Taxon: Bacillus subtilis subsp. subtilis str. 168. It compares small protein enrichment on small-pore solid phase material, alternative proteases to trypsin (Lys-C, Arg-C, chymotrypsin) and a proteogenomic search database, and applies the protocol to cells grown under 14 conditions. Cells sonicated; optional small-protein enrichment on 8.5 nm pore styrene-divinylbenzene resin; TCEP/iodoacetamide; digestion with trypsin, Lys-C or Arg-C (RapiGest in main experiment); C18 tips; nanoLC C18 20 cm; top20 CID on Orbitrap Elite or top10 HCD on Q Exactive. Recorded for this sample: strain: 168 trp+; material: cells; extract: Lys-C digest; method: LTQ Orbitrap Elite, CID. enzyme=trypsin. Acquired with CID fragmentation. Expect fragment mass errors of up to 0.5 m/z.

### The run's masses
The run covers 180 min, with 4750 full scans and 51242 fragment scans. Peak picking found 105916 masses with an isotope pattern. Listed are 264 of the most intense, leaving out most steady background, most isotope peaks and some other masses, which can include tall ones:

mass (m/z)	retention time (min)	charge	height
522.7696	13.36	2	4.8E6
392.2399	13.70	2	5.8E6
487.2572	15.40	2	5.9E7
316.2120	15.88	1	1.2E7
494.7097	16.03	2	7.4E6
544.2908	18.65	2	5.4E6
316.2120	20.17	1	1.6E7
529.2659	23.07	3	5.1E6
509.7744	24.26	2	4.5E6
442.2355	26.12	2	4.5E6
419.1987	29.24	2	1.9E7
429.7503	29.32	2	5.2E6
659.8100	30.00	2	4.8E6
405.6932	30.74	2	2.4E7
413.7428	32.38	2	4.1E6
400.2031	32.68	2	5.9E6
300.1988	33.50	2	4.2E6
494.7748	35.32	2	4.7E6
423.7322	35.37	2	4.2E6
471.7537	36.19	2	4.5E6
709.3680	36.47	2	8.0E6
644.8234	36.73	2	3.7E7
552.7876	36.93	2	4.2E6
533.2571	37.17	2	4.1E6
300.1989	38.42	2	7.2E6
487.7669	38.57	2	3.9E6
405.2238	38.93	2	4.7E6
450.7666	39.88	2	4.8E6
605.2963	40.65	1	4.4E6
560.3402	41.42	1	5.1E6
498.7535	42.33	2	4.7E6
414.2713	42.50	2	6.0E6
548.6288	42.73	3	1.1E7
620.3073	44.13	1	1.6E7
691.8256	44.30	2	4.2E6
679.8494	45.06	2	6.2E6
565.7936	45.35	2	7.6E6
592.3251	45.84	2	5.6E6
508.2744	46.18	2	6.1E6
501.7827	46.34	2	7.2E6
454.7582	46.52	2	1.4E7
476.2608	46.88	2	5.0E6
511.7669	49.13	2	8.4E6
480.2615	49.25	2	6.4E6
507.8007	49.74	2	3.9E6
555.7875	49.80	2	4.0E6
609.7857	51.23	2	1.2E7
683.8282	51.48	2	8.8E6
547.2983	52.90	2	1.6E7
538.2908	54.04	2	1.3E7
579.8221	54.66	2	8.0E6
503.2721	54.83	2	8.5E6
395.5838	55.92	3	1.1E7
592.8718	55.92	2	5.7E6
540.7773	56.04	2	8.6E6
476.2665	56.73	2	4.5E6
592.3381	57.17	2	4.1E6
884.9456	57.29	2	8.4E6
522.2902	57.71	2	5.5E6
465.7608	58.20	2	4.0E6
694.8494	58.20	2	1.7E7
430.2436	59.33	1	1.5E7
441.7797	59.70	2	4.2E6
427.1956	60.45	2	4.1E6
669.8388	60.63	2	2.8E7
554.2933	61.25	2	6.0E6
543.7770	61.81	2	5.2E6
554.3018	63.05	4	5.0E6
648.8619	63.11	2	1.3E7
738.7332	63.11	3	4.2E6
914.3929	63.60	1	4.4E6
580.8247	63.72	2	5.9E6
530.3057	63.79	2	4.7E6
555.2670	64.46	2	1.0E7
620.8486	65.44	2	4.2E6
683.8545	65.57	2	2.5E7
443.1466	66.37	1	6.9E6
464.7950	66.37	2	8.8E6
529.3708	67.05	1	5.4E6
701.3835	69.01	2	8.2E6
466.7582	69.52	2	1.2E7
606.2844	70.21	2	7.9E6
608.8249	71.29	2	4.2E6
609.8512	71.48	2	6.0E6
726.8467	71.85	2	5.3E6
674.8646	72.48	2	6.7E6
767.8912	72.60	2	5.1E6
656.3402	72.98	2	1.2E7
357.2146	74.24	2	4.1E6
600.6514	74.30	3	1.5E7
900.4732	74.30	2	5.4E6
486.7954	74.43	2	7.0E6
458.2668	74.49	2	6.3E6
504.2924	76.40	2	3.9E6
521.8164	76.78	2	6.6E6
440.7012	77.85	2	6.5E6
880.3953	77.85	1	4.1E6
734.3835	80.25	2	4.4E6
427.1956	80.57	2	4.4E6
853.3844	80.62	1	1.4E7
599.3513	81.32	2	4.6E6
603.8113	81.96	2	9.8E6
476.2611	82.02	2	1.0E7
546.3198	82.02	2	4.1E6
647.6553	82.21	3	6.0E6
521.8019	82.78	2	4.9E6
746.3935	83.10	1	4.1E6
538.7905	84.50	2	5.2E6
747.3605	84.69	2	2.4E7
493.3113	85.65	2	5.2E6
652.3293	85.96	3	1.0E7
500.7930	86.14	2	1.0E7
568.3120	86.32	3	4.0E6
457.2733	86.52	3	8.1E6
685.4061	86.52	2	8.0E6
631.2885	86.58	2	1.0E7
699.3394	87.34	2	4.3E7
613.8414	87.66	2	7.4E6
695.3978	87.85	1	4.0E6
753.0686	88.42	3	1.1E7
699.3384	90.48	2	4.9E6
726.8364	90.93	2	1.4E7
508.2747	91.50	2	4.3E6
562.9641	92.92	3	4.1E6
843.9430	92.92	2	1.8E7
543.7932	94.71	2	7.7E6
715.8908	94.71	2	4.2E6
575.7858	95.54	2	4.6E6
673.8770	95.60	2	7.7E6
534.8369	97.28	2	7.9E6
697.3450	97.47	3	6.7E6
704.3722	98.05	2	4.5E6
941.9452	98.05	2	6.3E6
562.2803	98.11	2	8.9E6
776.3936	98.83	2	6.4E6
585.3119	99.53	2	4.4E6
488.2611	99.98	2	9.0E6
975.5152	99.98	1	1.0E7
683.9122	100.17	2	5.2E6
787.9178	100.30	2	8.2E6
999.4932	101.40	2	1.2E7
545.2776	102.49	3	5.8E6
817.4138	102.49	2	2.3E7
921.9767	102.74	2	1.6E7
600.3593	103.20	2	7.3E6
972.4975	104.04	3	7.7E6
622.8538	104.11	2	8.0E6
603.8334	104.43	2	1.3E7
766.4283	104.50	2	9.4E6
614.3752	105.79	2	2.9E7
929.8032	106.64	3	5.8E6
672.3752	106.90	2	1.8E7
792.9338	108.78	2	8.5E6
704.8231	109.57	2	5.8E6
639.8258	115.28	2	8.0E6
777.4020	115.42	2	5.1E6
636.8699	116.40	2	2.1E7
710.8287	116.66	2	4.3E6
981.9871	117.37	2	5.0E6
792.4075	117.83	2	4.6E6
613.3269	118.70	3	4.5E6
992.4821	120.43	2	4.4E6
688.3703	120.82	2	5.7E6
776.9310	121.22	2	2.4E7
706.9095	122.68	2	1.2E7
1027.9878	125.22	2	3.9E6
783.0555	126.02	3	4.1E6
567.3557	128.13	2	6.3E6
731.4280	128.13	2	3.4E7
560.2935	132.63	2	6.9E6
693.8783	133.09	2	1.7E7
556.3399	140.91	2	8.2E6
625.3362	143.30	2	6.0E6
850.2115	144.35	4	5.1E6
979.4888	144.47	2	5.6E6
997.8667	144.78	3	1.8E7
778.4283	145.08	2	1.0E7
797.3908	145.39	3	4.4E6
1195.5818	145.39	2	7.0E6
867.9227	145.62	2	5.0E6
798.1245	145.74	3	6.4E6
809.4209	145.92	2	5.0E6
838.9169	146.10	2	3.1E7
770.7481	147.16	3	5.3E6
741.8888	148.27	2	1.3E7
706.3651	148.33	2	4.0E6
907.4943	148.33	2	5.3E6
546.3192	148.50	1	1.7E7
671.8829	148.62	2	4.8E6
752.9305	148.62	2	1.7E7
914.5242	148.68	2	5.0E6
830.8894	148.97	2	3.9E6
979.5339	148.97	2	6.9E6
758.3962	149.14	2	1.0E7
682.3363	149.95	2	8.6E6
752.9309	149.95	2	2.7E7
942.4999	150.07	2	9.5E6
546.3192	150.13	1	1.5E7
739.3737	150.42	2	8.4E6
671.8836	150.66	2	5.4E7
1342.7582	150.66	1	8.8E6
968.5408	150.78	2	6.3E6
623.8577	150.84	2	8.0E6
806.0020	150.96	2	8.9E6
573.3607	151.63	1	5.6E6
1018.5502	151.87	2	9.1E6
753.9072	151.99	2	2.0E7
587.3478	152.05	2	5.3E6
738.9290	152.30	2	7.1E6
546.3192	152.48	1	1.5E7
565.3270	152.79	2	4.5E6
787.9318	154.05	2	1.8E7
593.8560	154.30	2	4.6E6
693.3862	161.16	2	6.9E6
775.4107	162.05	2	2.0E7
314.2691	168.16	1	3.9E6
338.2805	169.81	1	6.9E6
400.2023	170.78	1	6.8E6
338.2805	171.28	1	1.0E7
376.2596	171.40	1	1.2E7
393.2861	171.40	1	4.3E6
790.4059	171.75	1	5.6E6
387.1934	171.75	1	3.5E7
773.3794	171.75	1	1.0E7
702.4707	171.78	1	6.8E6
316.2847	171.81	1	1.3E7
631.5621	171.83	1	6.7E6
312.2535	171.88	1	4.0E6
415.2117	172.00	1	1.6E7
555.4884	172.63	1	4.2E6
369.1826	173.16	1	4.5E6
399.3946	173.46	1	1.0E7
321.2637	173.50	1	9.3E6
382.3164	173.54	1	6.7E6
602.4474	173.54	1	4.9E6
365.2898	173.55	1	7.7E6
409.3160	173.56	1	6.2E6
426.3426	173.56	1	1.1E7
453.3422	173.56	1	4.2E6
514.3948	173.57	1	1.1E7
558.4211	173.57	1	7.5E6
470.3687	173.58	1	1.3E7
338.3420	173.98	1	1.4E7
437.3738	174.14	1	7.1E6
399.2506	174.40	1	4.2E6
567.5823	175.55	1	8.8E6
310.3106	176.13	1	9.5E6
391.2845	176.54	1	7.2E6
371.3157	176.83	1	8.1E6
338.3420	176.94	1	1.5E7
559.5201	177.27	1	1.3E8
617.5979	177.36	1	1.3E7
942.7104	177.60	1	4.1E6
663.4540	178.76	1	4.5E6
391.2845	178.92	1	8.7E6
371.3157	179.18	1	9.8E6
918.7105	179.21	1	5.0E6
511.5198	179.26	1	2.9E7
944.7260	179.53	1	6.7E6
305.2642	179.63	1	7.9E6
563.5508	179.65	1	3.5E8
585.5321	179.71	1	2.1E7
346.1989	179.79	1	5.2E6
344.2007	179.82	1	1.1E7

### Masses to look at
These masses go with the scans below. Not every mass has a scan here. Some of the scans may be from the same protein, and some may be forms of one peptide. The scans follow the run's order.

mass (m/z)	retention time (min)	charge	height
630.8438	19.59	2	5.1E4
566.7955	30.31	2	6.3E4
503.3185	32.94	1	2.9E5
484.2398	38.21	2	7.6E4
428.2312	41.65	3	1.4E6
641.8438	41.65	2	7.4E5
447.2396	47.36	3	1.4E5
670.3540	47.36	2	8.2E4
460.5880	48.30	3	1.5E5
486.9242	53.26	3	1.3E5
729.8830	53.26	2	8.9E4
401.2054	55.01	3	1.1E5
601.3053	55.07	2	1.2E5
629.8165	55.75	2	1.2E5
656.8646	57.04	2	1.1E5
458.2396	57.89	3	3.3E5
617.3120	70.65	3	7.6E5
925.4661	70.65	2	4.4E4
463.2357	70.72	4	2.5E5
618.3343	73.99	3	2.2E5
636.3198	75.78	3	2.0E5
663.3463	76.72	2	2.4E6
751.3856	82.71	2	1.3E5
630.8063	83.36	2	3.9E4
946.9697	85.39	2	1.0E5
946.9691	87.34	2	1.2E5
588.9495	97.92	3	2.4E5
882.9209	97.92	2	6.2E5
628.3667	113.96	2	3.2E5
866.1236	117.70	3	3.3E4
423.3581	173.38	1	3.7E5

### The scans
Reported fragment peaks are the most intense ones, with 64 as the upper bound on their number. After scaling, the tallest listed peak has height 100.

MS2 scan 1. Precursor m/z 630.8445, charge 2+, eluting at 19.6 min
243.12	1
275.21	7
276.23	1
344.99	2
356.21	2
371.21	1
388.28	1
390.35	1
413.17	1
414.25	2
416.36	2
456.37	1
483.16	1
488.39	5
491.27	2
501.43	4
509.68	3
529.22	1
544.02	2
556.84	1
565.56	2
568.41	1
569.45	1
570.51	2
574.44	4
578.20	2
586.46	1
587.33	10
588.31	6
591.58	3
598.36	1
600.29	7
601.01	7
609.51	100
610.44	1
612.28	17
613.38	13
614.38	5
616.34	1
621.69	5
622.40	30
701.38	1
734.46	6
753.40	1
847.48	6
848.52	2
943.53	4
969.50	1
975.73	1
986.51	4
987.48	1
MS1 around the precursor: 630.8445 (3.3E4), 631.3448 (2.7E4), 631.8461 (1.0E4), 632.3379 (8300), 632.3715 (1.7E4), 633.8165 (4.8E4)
Ions assigned: y2 (275.21), y8^2 (488.39), y4 (491.27), y6 (734.46), y7 (847.48), y7 isotope (848.52), b8 (986.51), b8 isotope (987.48)
Assignment: (carb)-IEKLNETDKK
Assignment confidence: 60%
Other possibilities: IEK(carb)LNETDKK (prob. 30%)
Positional isomers that this scan does not fully resolve.
Source protein: Small ribosomal subunit protein uS19 (rpsS, P21476)

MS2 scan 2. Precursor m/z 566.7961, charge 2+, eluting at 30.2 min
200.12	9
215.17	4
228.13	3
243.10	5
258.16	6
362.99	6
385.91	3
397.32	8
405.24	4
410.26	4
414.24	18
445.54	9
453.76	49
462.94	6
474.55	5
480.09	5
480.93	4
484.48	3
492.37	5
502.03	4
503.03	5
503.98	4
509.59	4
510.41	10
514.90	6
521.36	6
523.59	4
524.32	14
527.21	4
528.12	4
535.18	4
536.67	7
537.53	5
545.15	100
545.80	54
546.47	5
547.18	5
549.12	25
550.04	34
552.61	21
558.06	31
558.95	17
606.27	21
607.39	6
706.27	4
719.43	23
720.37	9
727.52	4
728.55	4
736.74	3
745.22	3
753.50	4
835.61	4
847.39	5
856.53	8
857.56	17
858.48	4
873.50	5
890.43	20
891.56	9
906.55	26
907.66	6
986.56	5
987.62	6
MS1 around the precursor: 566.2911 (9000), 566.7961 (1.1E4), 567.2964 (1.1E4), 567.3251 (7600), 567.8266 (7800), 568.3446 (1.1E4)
Ions assigned: a2 (215.17), b2 (243.10), b3-NH3 (397.32), b3 (414.24), y4 (492.37), y8^2 (510.41), parent-H2O^2 (558.06), y5 (606.27), y5 isotope (607.39), y6 (719.43), y6 isotope (720.37), y7-NH3 (873.50), y7 (890.43), y7 isotope (891.56), b8 (986.56)
Assignment: IEK(carb)LNETDK
Assignment confidence: 90%
Source protein: Small ribosomal subunit protein uS19 (rpsS, P21476)

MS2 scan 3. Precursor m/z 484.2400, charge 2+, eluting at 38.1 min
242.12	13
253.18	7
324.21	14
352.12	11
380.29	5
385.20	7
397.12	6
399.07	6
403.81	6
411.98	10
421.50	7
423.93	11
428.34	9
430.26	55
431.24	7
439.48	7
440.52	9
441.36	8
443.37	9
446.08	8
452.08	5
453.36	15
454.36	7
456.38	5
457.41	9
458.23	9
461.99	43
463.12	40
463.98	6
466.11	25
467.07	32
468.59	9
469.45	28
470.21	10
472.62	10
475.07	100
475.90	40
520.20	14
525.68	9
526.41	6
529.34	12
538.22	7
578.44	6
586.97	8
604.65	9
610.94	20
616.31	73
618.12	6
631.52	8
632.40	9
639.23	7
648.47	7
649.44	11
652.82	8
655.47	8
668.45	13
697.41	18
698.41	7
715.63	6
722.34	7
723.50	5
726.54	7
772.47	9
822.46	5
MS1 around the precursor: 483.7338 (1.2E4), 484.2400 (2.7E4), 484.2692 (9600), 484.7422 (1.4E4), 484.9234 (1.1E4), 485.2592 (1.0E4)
Ions assigned: none
Assignment: not identified

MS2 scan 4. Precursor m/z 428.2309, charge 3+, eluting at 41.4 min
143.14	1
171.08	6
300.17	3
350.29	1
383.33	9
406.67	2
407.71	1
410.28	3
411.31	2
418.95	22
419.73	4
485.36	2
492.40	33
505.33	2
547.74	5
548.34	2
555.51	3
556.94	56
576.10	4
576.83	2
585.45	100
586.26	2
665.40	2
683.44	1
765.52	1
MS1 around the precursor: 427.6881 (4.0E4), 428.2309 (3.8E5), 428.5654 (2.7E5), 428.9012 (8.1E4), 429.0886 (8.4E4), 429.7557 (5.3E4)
Ions assigned: b2 (171.08), b3 (300.17), y6^2 (383.33), y7^2 (418.95), y8^2 (492.40), y9-H2O^2 (547.74), y9^2 (556.94), y10^2 (585.45), y6 (765.52)
Assignment: LGEFAPTRTYK
Assignment confidence: 99%
Source protein: Small ribosomal subunit protein uS19 (rpsS, P21476)

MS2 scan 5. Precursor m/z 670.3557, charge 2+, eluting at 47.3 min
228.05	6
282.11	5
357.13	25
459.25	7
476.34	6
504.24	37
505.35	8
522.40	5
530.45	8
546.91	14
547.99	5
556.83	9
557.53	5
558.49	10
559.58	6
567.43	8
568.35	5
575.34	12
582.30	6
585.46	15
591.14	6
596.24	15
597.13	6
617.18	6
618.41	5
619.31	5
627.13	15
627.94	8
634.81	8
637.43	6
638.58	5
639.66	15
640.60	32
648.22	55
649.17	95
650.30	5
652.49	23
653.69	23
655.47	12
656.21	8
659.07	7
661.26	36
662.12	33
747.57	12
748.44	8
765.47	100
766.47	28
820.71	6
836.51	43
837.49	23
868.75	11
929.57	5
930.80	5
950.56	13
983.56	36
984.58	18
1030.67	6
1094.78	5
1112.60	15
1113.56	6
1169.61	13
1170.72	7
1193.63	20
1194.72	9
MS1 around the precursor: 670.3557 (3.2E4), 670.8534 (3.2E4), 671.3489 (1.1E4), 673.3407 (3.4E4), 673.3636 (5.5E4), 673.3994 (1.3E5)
Relative to scan 4, the neutral mass is about 57.03 Da heavier. Recurring here: scan 4's y6, y9^2 and y10^2. Shifted by that mass: that scan's b2 to 228.05, b3 to 357.13.
Ions assigned: b2 (228.05), b3 (357.13), a4 (476.34), b4 (504.24), b4 isotope (505.35), y9^2 (556.83), y4 (567.43), b5 (575.34), y10^2 (585.46), parent-H2O^2 (661.26), y6 (765.47), y6 isotope (766.47), y7 (836.51), y7 isotope (837.49), b8 (929.57), y8 (983.56), y8 isotope (984.58), b9 (1030.67), y9 (1112.60), y9 isotope (1113.56), y10 (1169.61), y10 isotope (1170.72), b10 (1193.63), b10 isotope (1194.72)
Assignment: (cam)-LGEFAPTRTYK
Assignment confidence: 85%
Source protein: Small ribosomal subunit protein uS19 (rpsS, P21476)

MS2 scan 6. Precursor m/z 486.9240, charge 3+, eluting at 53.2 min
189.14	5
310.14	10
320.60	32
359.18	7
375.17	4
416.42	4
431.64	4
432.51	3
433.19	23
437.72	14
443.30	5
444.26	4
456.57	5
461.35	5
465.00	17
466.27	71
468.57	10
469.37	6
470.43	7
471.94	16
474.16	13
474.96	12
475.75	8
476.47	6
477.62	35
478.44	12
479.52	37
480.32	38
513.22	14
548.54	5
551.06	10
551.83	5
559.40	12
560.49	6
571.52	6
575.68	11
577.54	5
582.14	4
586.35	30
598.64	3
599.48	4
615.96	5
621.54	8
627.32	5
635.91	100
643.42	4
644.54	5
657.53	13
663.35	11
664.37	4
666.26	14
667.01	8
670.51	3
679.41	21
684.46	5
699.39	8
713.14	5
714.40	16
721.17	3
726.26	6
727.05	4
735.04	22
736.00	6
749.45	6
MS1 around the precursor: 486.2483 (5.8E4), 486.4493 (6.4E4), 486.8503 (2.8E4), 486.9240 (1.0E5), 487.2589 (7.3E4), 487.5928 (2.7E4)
Ions assigned: b2 (189.14), y4 (551.06), y9^2 (586.35), y10^2 (635.91), y11^2 (679.41), y5 (714.40)
Assignment: TSVTRSIYEQFK
Assignment confidence: 90%
Source protein: Uridine kinase (udk, O32033)

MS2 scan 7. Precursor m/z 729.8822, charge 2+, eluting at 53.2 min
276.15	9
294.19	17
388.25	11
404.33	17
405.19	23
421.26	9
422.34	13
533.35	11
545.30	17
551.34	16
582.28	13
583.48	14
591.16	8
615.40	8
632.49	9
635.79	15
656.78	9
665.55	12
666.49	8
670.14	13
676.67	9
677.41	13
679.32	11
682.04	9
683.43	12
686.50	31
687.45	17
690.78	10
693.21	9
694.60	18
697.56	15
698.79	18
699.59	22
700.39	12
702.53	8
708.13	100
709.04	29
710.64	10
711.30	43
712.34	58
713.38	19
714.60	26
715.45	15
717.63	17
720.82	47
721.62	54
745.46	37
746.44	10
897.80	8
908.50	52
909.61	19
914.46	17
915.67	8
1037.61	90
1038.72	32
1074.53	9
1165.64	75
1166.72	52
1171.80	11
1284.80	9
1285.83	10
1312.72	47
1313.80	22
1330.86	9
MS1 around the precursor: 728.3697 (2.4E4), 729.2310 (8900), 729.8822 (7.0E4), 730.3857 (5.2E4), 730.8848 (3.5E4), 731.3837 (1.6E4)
Ions assigned: y2-H2O (276.15), y2 (294.19), y3-H2O (404.33), y3 (422.34), y4-H2O (533.35), b5 (545.30), y4 (551.34), b10^2 (583.48), b6-NH3 (615.40), b6 (632.49), y11^2 (679.32), parent-H2O^2 (720.82), b7 (745.46), b7 isotope (746.44), b8 (908.50), b8 isotope (909.61), y7 (914.46), b9 (1037.61), b9 isotope (1038.72), b10 (1165.64), b10 isotope (1166.72), y9 (1171.80), b11 (1312.72), b11 isotope (1313.80)
Assignment: TSVTRSIYEQFK
Assignment confidence: 99%
Source protein: Uridine kinase (udk, O32033)

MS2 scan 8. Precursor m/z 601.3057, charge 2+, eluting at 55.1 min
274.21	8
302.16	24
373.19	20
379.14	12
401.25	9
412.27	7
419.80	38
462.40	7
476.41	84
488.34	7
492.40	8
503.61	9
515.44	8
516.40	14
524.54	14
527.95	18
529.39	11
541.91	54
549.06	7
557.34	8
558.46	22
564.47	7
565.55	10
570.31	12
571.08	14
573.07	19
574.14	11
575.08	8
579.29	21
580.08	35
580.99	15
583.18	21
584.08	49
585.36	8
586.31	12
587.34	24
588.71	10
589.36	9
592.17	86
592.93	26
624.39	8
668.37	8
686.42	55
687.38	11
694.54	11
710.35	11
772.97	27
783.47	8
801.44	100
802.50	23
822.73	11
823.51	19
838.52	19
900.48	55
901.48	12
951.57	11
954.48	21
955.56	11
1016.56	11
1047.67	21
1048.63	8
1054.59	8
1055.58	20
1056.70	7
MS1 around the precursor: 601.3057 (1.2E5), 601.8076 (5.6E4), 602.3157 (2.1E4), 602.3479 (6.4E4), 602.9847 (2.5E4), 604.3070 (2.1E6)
Ions assigned: a3 (274.21), b3 (302.16), a4 (373.19), y3 (379.14), b4 (401.25), b8^2 (412.27), a5 (488.34), y4 (492.40), b5 (516.40), y9^2 (524.54), y10^2 (573.07), parent-H2O^2 (592.17), y6-H2O (668.37), y6 (686.42), y6 isotope (687.38), b7 (710.35), y7-H2O (783.47), y7 (801.44), y7 isotope (802.50), b8 (823.51), y8 (900.48), y8 isotope (901.48), b9 (954.48), b9 isotope (955.56), y9 (1047.67), y9 isotope (1048.63), b10 (1055.58), b10 isotope (1056.70)
Assignment: GPFVDGHLMTK
Assignment confidence: 99%
Source protein: Small ribosomal subunit protein uS19 (rpsS, P21476)

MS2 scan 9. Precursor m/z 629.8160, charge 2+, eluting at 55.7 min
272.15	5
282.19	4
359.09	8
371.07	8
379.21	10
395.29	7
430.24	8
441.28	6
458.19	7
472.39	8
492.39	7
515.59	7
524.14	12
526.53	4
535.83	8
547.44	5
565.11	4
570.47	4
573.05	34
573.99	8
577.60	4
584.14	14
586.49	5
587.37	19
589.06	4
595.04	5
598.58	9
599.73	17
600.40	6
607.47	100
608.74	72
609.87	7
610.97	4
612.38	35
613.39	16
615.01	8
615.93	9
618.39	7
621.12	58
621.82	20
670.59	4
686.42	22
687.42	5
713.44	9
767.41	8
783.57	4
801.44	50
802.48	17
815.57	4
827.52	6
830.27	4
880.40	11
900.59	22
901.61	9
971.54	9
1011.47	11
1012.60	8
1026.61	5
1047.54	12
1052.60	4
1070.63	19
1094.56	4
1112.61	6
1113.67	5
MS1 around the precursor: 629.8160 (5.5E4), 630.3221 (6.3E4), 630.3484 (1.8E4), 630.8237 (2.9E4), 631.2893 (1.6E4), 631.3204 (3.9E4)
Relative to scan 8, the neutral mass is about 57.02 Da heavier. Shared peaks include that scan's y3, y4, y6, y7, y8, y9 and y10^2. Shifted by that mass: that scan's b3 to 359.09, b4 to 458.19, b7 to 767.41, b8 to 880.40, b9 to 1011.47.
Ions assigned: b3 (359.09), y3 (379.21), a4 (430.24), b4 (458.19), y4 (492.39), y10^2 (573.05), b6-H2O or y5-NH3 (612.38), parent-H2O^2 (621.12), y6 (686.42), y6 isotope (687.42), b7 (767.41), y7 (801.44), y7 isotope (802.48), b8 (880.40), y8 (900.59), y8 isotope (901.61), b9 (1011.47), b9 isotope (1012.60), y9 (1047.54), b10-H2O (1094.56), b10 (1112.61), b10 isotope (1113.67)
Assignment: (cam)-GPFVDGHLMTK
Assignment confidence: 60%
Source protein: Small ribosomal subunit protein uS19 (rpsS, P21476), if the peptide is right

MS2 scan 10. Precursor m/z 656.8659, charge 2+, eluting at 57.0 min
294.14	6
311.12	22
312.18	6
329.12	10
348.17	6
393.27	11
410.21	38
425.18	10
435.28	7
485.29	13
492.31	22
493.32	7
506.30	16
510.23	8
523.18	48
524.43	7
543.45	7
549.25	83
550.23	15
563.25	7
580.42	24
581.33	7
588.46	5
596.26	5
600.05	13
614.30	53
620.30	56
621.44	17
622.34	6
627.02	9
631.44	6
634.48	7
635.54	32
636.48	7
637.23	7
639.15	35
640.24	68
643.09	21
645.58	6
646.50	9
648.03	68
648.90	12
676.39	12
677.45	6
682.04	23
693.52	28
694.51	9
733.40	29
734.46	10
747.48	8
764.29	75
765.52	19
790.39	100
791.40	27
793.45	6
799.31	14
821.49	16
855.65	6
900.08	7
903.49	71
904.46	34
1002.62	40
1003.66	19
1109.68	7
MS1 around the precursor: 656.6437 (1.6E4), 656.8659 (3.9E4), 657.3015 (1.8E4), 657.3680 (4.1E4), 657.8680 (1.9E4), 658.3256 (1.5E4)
Ions assigned: b3-NH3 (294.14), b3 (311.12), y4 (348.17), b4-NH3 (393.27), b4 (410.21), y5 (435.28), y6 (492.31), y6 isotope (493.32), b5-NH3 (506.30), b5 (523.18), y7 (549.25), y7 isotope (550.23), b6-NH3 (563.25), b6 (580.42), b6 isotope (581.33), y14^2 (600.05), y8 (620.30), y8 isotope (621.44), parent-H2O^2 (648.03), b7-NH3 (676.39), b7-NH3 isotope (677.45), b7 (693.52), b7 isotope (694.51), y9 (733.40), y9 isotope (734.46), b8-NH3 (747.48), y10 (790.39), y10 isotope (791.40), a9 (793.45), b9 (821.49), y11 (903.49), y11 isotope (904.46), y12 (1002.62), y12 isotope (1003.66), b13 (1109.68)
Assignment: NPVVIGIAGGSGSGK
Assignment confidence: 99%
Source protein: Uridine kinase (udk, O32033)

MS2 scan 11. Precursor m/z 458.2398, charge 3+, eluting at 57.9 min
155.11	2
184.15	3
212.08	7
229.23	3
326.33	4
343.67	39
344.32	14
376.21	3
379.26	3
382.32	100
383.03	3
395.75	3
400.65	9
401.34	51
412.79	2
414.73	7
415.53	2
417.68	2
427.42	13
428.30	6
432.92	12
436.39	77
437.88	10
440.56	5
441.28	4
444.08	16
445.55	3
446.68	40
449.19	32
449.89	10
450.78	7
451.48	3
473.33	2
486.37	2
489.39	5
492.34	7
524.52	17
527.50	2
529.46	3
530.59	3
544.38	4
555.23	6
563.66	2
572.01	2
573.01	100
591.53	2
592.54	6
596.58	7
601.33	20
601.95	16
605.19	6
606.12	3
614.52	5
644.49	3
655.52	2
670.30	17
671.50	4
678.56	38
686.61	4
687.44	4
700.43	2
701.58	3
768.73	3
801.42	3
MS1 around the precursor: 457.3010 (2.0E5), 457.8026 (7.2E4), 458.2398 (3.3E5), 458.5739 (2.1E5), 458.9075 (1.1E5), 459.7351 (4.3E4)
Compared with scan 8, this peptide measures about 171.10 Da heavier. Recurring here: scan 8's y3, y4, y7, y9^2 and y10^2. Moved by the same mass: that scan's b3 to 473.33 (b4 here), b5 to 687.44 (b6 here).
Ions assigned: b2 (229.23), b3 (326.33), y6^2 (343.67), y3 (379.26), y10^3 (382.32), y7^2 (401.34), b4 (473.33), y4 (492.34), y9^2 (524.52), y10^2 (573.01), y11^2 (601.33), b6-NH3 (670.30), b6 (687.44), y7 (801.42)
Assignment: K(carb)GPFVDGHLMTK
Assignment confidence: 60%
Other possibilities: (carb)-KGPFVDGHLMTK (prob. 30%)
Positional isomers that this scan does not fully resolve.
Source protein: Small ribosomal subunit protein uS19 (rpsS, P21476)

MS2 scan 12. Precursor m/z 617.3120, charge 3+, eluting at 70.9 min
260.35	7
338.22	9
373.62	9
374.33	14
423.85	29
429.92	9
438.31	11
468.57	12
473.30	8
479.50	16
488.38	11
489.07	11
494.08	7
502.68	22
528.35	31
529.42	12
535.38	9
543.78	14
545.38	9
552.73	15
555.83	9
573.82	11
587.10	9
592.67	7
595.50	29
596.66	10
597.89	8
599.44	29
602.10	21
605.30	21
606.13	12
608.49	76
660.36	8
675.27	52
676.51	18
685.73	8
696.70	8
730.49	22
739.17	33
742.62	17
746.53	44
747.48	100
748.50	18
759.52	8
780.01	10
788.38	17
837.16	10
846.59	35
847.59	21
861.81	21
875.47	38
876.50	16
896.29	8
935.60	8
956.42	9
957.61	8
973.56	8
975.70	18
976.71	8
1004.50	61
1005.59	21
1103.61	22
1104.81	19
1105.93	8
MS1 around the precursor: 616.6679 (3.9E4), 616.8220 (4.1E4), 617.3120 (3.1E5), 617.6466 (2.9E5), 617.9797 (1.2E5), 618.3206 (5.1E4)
Ions assigned: b5^2 (338.22), y3 (374.33), y7^2 (423.85), b7^2 (438.31), y8^2 (488.38), b4 (528.35), b4 isotope (529.42), y9^2 or b9^2 (552.73), y5-NH3 (599.44), b11^2 or b5 (675.27), b12^2 (739.17), b6 (746.53), y6 (747.48), y6 isotope (748.50), b13^2 (788.38), y7 (846.59), b7 (875.47), b7 isotope (876.50), y8 (975.70), y8 isotope (976.71), b8 (1004.50), b8 isotope (1005.59), b9 (1103.61), b9 isotope (1104.81)
Assignment: RQENFAEEVMNQVKK
Assignment confidence: 99%
Source protein: Elongation factor Ts (tsf, P80700)

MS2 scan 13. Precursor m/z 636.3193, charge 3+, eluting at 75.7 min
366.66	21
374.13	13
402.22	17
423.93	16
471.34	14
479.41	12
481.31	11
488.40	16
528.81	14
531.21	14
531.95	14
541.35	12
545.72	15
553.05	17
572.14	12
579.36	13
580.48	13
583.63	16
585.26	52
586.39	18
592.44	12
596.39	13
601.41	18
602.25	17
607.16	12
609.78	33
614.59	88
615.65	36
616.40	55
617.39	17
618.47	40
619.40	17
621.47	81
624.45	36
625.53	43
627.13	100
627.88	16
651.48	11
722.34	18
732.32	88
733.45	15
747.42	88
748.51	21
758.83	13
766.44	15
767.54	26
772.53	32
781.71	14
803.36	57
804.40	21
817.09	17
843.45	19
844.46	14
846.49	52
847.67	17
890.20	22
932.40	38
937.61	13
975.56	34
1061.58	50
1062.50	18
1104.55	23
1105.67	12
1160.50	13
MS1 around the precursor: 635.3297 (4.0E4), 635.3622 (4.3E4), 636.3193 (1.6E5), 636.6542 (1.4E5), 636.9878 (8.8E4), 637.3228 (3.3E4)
Against scan 12, the neutral mass is about 57.02 Da heavier. Recurring here: that scan's y6, y7, y7^2, y8 and y8^2. Shifted by that mass, divided by the ion's charge: that scan's b4 to 585.26, b5^2 to 366.66, b6 to 803.36, b7 to 932.40, b8 to 1061.58.
Ions assigned: b5^2 (366.66), y3 or y6^2 (374.13), b6^2 (402.22), y7^2 (423.93), b3 (471.34), y8^2 (488.40), b8^2 (531.21), y9^2 (553.05), b4 (585.26), b4 isotope (586.39), y5 (616.40), y5 isotope (617.39), b5 (732.32), b5 isotope (733.45), y6 (747.42), y6 isotope (748.51), b12^2 (767.54), b6 (803.36), b6 isotope (804.40), b13^2 (817.09), y7 (846.49), b7 (932.40), y8 (975.56), b8 (1061.58), b8 isotope (1062.50), y9 (1104.55), y9 isotope (1105.67), b9 (1160.50)
Assignment: (cam)-RQENFAEEVMNQVKK
Assignment confidence: 65%
Source protein: Elongation factor Ts (tsf, P80700), if the peptide is right

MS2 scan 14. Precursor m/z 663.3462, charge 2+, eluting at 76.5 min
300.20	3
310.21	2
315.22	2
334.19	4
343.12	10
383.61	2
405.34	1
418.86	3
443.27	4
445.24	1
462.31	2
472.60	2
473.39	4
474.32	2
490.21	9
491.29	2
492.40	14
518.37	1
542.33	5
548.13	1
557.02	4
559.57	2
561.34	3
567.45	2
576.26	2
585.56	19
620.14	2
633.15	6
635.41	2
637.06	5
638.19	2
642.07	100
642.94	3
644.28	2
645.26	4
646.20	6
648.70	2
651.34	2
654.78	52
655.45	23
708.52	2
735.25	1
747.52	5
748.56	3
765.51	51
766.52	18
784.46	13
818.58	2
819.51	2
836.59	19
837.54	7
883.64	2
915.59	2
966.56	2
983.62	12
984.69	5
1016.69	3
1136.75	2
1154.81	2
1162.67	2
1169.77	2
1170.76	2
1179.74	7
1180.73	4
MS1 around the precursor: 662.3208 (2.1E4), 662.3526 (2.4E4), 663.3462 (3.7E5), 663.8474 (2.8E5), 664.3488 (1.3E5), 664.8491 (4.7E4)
Relative to scan 5, this peptide measures about 14.02 Da lighter. Shared peaks include that scan's y6, y7, y8, y9^2, y10 and y10^2. Shifted by that mass: that scan's b3 to 343.12, b4 to 490.21, b5 to 561.34, b8 to 915.59, b9 to 1016.69.
Ions assigned: b3 (343.12), y7^2 (418.86), b4 (490.21), b4 isotope (491.29), y8^2 (492.40), y9^2 (557.02), b5 (561.34), y10^2 (585.56), parent-H2O^2 (654.78), y6-H2O (747.52), y6 (765.51), y6 isotope (766.52), y7 (836.59), y7 isotope (837.54), b8 (915.59), y8 (983.62), y8 isotope (984.69), b9 (1016.69), b10-NH3 (1162.67), y10 (1169.77), y10 isotope (1170.76), b10 (1179.74), b10 isotope (1180.73)
Assignment: (carb)-LGEFAPTRTYK
Assignment confidence: 90%
Source protein: Small ribosomal subunit protein uS19 (rpsS, P21476)

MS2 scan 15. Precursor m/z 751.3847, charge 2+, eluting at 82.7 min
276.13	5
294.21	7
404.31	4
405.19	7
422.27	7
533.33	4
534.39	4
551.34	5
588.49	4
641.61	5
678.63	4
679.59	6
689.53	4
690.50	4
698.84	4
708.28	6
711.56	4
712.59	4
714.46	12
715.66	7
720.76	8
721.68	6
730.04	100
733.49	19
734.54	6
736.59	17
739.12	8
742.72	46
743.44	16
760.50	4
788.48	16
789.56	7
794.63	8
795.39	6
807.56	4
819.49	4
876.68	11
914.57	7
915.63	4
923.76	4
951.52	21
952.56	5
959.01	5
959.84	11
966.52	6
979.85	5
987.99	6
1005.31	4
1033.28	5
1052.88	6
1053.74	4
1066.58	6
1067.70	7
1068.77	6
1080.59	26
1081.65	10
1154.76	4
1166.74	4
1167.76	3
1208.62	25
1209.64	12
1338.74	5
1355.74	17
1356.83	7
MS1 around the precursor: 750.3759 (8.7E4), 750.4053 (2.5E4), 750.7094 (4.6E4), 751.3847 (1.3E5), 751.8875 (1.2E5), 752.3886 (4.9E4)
Against scan 6, this peptide measures about 43.00 Da heavier. The peaks in common include scan 6's y4, y5 and y11^2.
Ions assigned: y2-H2O (276.13), y2 (294.21), y3 (422.27), y4-H2O (533.33), y4-NH3 (534.39), y4 (551.34), b5 (588.49), y11^2 (679.59), y5 (714.46), parent-H2O^2 (742.72), a7 (760.50), b7 (788.48), b7 isotope (789.56), y7 (914.57), y7 isotope (915.63), b8 (951.52), b8 isotope (952.56), b9 (1080.59), b9 isotope (1081.65), b10 (1208.62), b10 isotope (1209.64), b11-NH3 (1338.74), b11 (1355.74), b11 isotope (1356.83)
Assignment: (carb)-TSVTRSIYEQFK
Assignment confidence: 90%
Source protein: Uridine kinase (udk, O32033)

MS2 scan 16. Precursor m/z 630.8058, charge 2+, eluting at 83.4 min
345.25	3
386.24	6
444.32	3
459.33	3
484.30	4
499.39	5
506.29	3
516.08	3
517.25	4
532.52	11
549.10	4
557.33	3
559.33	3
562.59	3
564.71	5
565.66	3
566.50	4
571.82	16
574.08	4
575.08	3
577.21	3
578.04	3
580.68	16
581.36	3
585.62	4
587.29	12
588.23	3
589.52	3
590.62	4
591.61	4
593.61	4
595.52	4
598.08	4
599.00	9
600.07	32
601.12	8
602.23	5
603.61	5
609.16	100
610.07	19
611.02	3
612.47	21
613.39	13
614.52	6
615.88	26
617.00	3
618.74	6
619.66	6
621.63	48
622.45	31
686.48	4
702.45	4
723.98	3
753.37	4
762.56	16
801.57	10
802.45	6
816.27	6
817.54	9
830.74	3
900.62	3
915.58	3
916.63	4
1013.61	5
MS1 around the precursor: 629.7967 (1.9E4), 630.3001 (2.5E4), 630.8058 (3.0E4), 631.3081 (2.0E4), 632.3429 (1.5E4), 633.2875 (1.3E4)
Ions assigned: b3 (345.25), b4 (444.32), y9^2 (532.52), b5 (559.33), y10-H2O^2 (571.82), y10^2 (580.68), parent-H2O^2 (621.63), y6 (702.45), b7 (753.37), y7 (817.54)
Assignment: (carb)-GPFVDGHLM(ox)TK
Assignment confidence: 80%
Source protein: Small ribosomal subunit protein uS19 (rpsS, P21476), if the peptide is right

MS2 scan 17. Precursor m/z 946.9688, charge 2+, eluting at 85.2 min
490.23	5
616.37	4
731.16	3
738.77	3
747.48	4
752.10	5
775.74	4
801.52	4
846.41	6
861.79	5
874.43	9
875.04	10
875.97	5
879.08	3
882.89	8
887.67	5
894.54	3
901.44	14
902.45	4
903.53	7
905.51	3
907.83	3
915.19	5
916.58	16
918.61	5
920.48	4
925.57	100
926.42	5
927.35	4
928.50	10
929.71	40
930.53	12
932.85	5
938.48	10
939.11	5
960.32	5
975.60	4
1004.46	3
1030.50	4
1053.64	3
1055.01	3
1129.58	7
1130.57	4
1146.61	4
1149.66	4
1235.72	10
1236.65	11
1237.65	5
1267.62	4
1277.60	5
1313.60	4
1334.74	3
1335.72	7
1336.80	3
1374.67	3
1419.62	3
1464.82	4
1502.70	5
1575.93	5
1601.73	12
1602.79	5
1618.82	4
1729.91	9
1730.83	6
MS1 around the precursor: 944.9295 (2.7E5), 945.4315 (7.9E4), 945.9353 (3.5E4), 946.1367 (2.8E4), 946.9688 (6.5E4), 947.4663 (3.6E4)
Ions assigned: y5 (616.37), y6 (747.48), y7 (846.41), b7-NH3 (901.44), b7-NH3 isotope (902.45), y8 (975.60), b8-NH3 (1030.50), b9-NH3 (1129.58), b9-NH3 isotope (1130.57), b9 (1146.61), b10 (1277.60), b11-NH3 (1374.67), y12-NH3 (1419.62), b12-NH3 (1502.70), b13-NH3 (1601.73), b13-NH3 isotope (1602.79), b13 (1618.82), b14-NH3 (1729.91), b14-NH3 isotope (1730.83)
Assignment: (carb)-RQENFAEEVMNQVKK
Assignment confidence: 30%
Source protein: Elongation factor Ts (tsf, P80700), if the peptide is right

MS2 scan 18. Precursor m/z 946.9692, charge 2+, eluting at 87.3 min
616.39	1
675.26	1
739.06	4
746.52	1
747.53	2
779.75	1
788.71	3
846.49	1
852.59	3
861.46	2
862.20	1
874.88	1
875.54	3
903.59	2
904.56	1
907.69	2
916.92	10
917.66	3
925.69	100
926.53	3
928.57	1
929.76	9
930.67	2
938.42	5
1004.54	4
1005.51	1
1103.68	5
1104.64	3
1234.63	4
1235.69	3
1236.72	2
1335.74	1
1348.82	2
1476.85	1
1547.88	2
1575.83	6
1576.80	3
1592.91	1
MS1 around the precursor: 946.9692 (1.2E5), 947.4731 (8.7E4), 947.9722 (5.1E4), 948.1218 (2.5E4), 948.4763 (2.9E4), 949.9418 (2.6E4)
Against scan 12, the neutral mass is about 43.01 Da heavier. Recurring here: scan 12's b7, b8, b9, b12^2 and b13^2.
Ions assigned: b12^2 (739.06), b13^2 (788.71), b7 (875.54), b8 (1004.54), b8 isotope (1005.51), b9 (1103.68), b9 isotope (1104.64), b10 (1234.63), b10 isotope (1235.69), b13 (1575.83), b13 isotope (1576.80)
Assignment: RQENFAEEVMNQVK(carb)K
Assignment confidence: 75%
Other possibilities: RQENFAEEVMNQVKK(carb) (prob. 15%)
Positional isomers that this scan does not fully resolve.
Source protein: Elongation factor Ts (tsf, P80700)

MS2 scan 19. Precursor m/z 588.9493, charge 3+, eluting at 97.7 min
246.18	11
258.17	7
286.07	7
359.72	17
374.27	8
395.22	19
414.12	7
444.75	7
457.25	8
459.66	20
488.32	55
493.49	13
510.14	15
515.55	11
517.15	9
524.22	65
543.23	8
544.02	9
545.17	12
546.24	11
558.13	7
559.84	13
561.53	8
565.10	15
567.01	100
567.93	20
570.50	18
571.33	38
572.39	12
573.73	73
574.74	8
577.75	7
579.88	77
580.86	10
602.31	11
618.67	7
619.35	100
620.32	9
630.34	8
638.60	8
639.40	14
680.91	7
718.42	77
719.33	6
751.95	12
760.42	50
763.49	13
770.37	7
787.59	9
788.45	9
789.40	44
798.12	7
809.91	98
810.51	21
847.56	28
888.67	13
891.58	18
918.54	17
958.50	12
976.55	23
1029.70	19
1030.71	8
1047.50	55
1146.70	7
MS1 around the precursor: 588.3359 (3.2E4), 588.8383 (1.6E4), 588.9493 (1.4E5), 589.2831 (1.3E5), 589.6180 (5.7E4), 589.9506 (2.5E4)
Ions assigned: y2 (246.18), b4^2 (286.07), b5^2 or y6^2 (359.72), y3 (374.27), b6^2 (395.22), b3 (457.25), b7^2 (459.66), y4 (488.32), y9^2 or b8^2 (524.22), b4 (571.33), b4 isotope (572.39), b9^2 (573.73), y5-NH3 (602.31), y5 (619.35), y5 isotope (620.32), b10-H2O^2 (630.34), b10^2 (639.40), y6 (718.42), b12^2 (760.42), b6 (789.40), b13^2 (809.91), y7 (847.56), b7 (918.54), y8-H2O (958.50), y8 (976.55), b8 or y9 (1047.50), b9 (1146.70)
Assignment: (carb)-RQENFAEEVMNQVK
Assignment confidence: 85%
Source protein: Elongation factor Ts (tsf, P80700)

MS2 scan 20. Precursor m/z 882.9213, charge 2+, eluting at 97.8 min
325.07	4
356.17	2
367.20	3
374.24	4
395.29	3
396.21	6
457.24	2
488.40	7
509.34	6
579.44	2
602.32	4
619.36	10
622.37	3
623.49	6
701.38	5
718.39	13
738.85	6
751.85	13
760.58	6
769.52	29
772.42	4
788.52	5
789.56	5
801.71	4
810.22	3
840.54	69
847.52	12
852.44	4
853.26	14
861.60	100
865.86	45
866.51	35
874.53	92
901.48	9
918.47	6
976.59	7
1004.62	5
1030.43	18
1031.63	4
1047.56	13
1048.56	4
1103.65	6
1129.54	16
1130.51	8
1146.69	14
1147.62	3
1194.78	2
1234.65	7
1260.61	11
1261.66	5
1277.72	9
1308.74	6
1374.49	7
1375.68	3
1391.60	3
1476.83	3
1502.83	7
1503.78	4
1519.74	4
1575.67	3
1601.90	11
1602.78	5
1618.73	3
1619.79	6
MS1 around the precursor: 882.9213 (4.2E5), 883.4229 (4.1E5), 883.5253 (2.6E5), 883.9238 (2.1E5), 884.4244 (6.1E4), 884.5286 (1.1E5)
The same neutral mass as scan 19, at another charge and at about the same time. The peaks in common include that scan's b6, b7, b9, y3, y4, y5, y7 and y8.
Ions assigned: y3 (374.24), b3 (457.24), y4 (488.40), y5-NH3 (602.32), y5 (619.36), b5-NH3 (701.38), b5 or y6 (718.39), b6-NH3 (772.42), b6 (789.56), y7 (847.52), b7-NH3 (901.48), b7 (918.47), y8 (976.59), b8-NH3 (1030.43), y9 or b8 (1047.56), b9-NH3 (1129.54), b9-NH3 isotope (1130.51), b9 (1146.69), b9 isotope (1147.62), y10 (1194.78), b10-NH3 (1260.61), b10-NH3 isotope (1261.66), b10 (1277.72), y11 (1308.74), b11 (1391.60), b12-NH3 (1502.83), b12-NH3 isotope (1503.78), b12 (1519.74), b13-NH3 (1601.90), b13-NH3 isotope (1602.78), b13 (1618.73)
Assignment: (carb)-RQENFAEEVMNQVK
Assignment confidence: 70%
Source protein: Elongation factor Ts (tsf, P80700), if the peptide is right

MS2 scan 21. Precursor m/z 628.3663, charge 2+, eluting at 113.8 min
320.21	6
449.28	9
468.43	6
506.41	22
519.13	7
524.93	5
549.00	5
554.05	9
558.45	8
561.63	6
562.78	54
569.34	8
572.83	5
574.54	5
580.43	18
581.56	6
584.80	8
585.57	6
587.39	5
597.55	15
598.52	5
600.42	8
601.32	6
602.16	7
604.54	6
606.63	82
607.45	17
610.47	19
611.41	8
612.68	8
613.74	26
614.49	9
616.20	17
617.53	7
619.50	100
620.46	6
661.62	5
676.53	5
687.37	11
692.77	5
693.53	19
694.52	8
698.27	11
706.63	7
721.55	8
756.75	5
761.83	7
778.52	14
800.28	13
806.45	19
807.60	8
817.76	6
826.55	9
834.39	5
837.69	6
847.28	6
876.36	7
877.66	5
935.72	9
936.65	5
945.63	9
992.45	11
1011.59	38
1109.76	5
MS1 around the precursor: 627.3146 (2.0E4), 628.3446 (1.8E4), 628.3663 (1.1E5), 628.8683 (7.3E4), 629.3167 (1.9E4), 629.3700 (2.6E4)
Ions assigned: y5 (558.45), b5 (569.34), parent-H2O^2 (619.50), y6 (687.37), b6 (698.27), y7 (800.28), b7 (826.55), b9 (1011.59)
Assignment: IQTILEQNAIL
Assignment confidence: 98%
Source protein: Uridine kinase (udk, O32033)

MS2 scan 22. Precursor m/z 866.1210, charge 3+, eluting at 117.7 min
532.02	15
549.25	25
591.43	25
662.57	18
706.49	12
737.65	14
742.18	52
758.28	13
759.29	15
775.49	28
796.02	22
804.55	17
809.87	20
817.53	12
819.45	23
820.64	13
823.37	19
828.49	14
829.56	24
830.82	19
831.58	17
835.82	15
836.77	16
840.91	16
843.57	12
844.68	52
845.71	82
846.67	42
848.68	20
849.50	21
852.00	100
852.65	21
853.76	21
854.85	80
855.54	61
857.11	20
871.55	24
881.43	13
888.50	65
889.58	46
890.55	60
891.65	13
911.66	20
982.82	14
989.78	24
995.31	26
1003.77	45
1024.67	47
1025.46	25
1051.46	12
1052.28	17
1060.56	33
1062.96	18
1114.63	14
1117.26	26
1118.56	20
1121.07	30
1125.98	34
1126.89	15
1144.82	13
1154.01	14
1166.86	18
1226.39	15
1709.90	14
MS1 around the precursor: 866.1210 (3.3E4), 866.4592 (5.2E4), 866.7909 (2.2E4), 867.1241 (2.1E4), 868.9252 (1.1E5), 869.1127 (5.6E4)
Ions assigned: b4 (549.25), y5 (591.43), y6 (706.49), y14^2 (742.18), b6 (775.49), b14^2 (804.55), y7 (819.45), y7 isotope (820.64), y16^2 (854.85), b7-NH3 (871.55), b7 (888.50), y8 (890.55), y8 isotope (891.65), y17^2 (911.66), b18^2 (1003.77), y19^2 (1024.67), b9 (1114.63), b20^2 (1125.98)
Assignment: (carb)-RYADIIIPEGGQNHVAIDLMVTK
Assignment confidence: 75%
Source protein: Uridine kinase (udk, O32033), if the peptide is right

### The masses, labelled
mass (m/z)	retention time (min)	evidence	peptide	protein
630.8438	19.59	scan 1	(carb)-IEKLNETDKK (site uncertain)	rpsS
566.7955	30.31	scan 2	IEK(carb)LNETDK	rpsS
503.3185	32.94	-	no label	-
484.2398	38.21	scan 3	no label	-
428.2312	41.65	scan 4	LGEFAPTRTYK	rpsS
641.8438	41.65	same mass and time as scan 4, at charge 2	LGEFAPTRTYK	rpsS
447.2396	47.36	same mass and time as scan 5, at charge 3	(cam)-LGEFAPTRTYK	rpsS
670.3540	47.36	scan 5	(cam)-LGEFAPTRTYK	rpsS
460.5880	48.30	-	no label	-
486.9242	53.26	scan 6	TSVTRSIYEQFK	udk
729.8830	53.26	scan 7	TSVTRSIYEQFK	udk
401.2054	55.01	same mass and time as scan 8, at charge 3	GPFVDGHLMTK	rpsS
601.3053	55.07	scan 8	GPFVDGHLMTK	rpsS
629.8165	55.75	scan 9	(cam)-GPFVDGHLMTK (uncertain)	rpsS, if the peptide is right
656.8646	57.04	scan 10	NPVVIGIAGGSGSGK	udk
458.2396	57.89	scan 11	K(carb)GPFVDGHLMTK (site uncertain)	rpsS
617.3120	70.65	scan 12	RQENFAEEVMNQVKK	tsf
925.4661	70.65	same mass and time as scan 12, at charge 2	RQENFAEEVMNQVKK	tsf
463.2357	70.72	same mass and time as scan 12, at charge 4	RQENFAEEVMNQVKK	tsf
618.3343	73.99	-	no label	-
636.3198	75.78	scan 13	(cam)-RQENFAEEVMNQVKK (uncertain)	tsf, if the peptide is right
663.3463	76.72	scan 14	(carb)-LGEFAPTRTYK	rpsS
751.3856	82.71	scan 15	(carb)-TSVTRSIYEQFK	udk
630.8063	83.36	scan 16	(carb)-GPFVDGHLM(ox)TK (uncertain)	rpsS, if the peptide is right
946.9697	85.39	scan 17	(carb)-RQENFAEEVMNQVKK (only a guess)	tsf, if the peptide is right
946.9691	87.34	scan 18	RQENFAEEVMNQVK(carb)K (site uncertain)	tsf
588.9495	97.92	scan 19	(carb)-RQENFAEEVMNQVK	tsf
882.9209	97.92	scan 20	(carb)-RQENFAEEVMNQVK (uncertain)	tsf, if the peptide is right
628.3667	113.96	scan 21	IQTILEQNAIL	udk
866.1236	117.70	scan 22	(carb)-RYADIIIPEGGQNHVAIDLMVTK (uncertain)	udk, if the peptide is right
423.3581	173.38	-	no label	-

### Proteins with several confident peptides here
- Scans 1, 2, 4, 5, 8, 11 and 14: 5 peptides of Small ribosomal subunit protein uS19 (rpsS, P21476). These scans cover residues 7-28 and 71-81 of its 92 residues. Scans 9 and 16 may belong here too.
- Scans 6, 7, 10, 15 and 21: 3 peptides of Uridine kinase (udk, O32033). These scans cover residues 4-30 and 201-211 of its 211 residues. Scan 22 may belong here too.
- Scans 12, 18 and 19: 2 peptides of Elongation factor Ts (tsf, P80700). These scans cover residues 279-293 of its 293 residues. Scans 13, 17 and 20 may belong here too.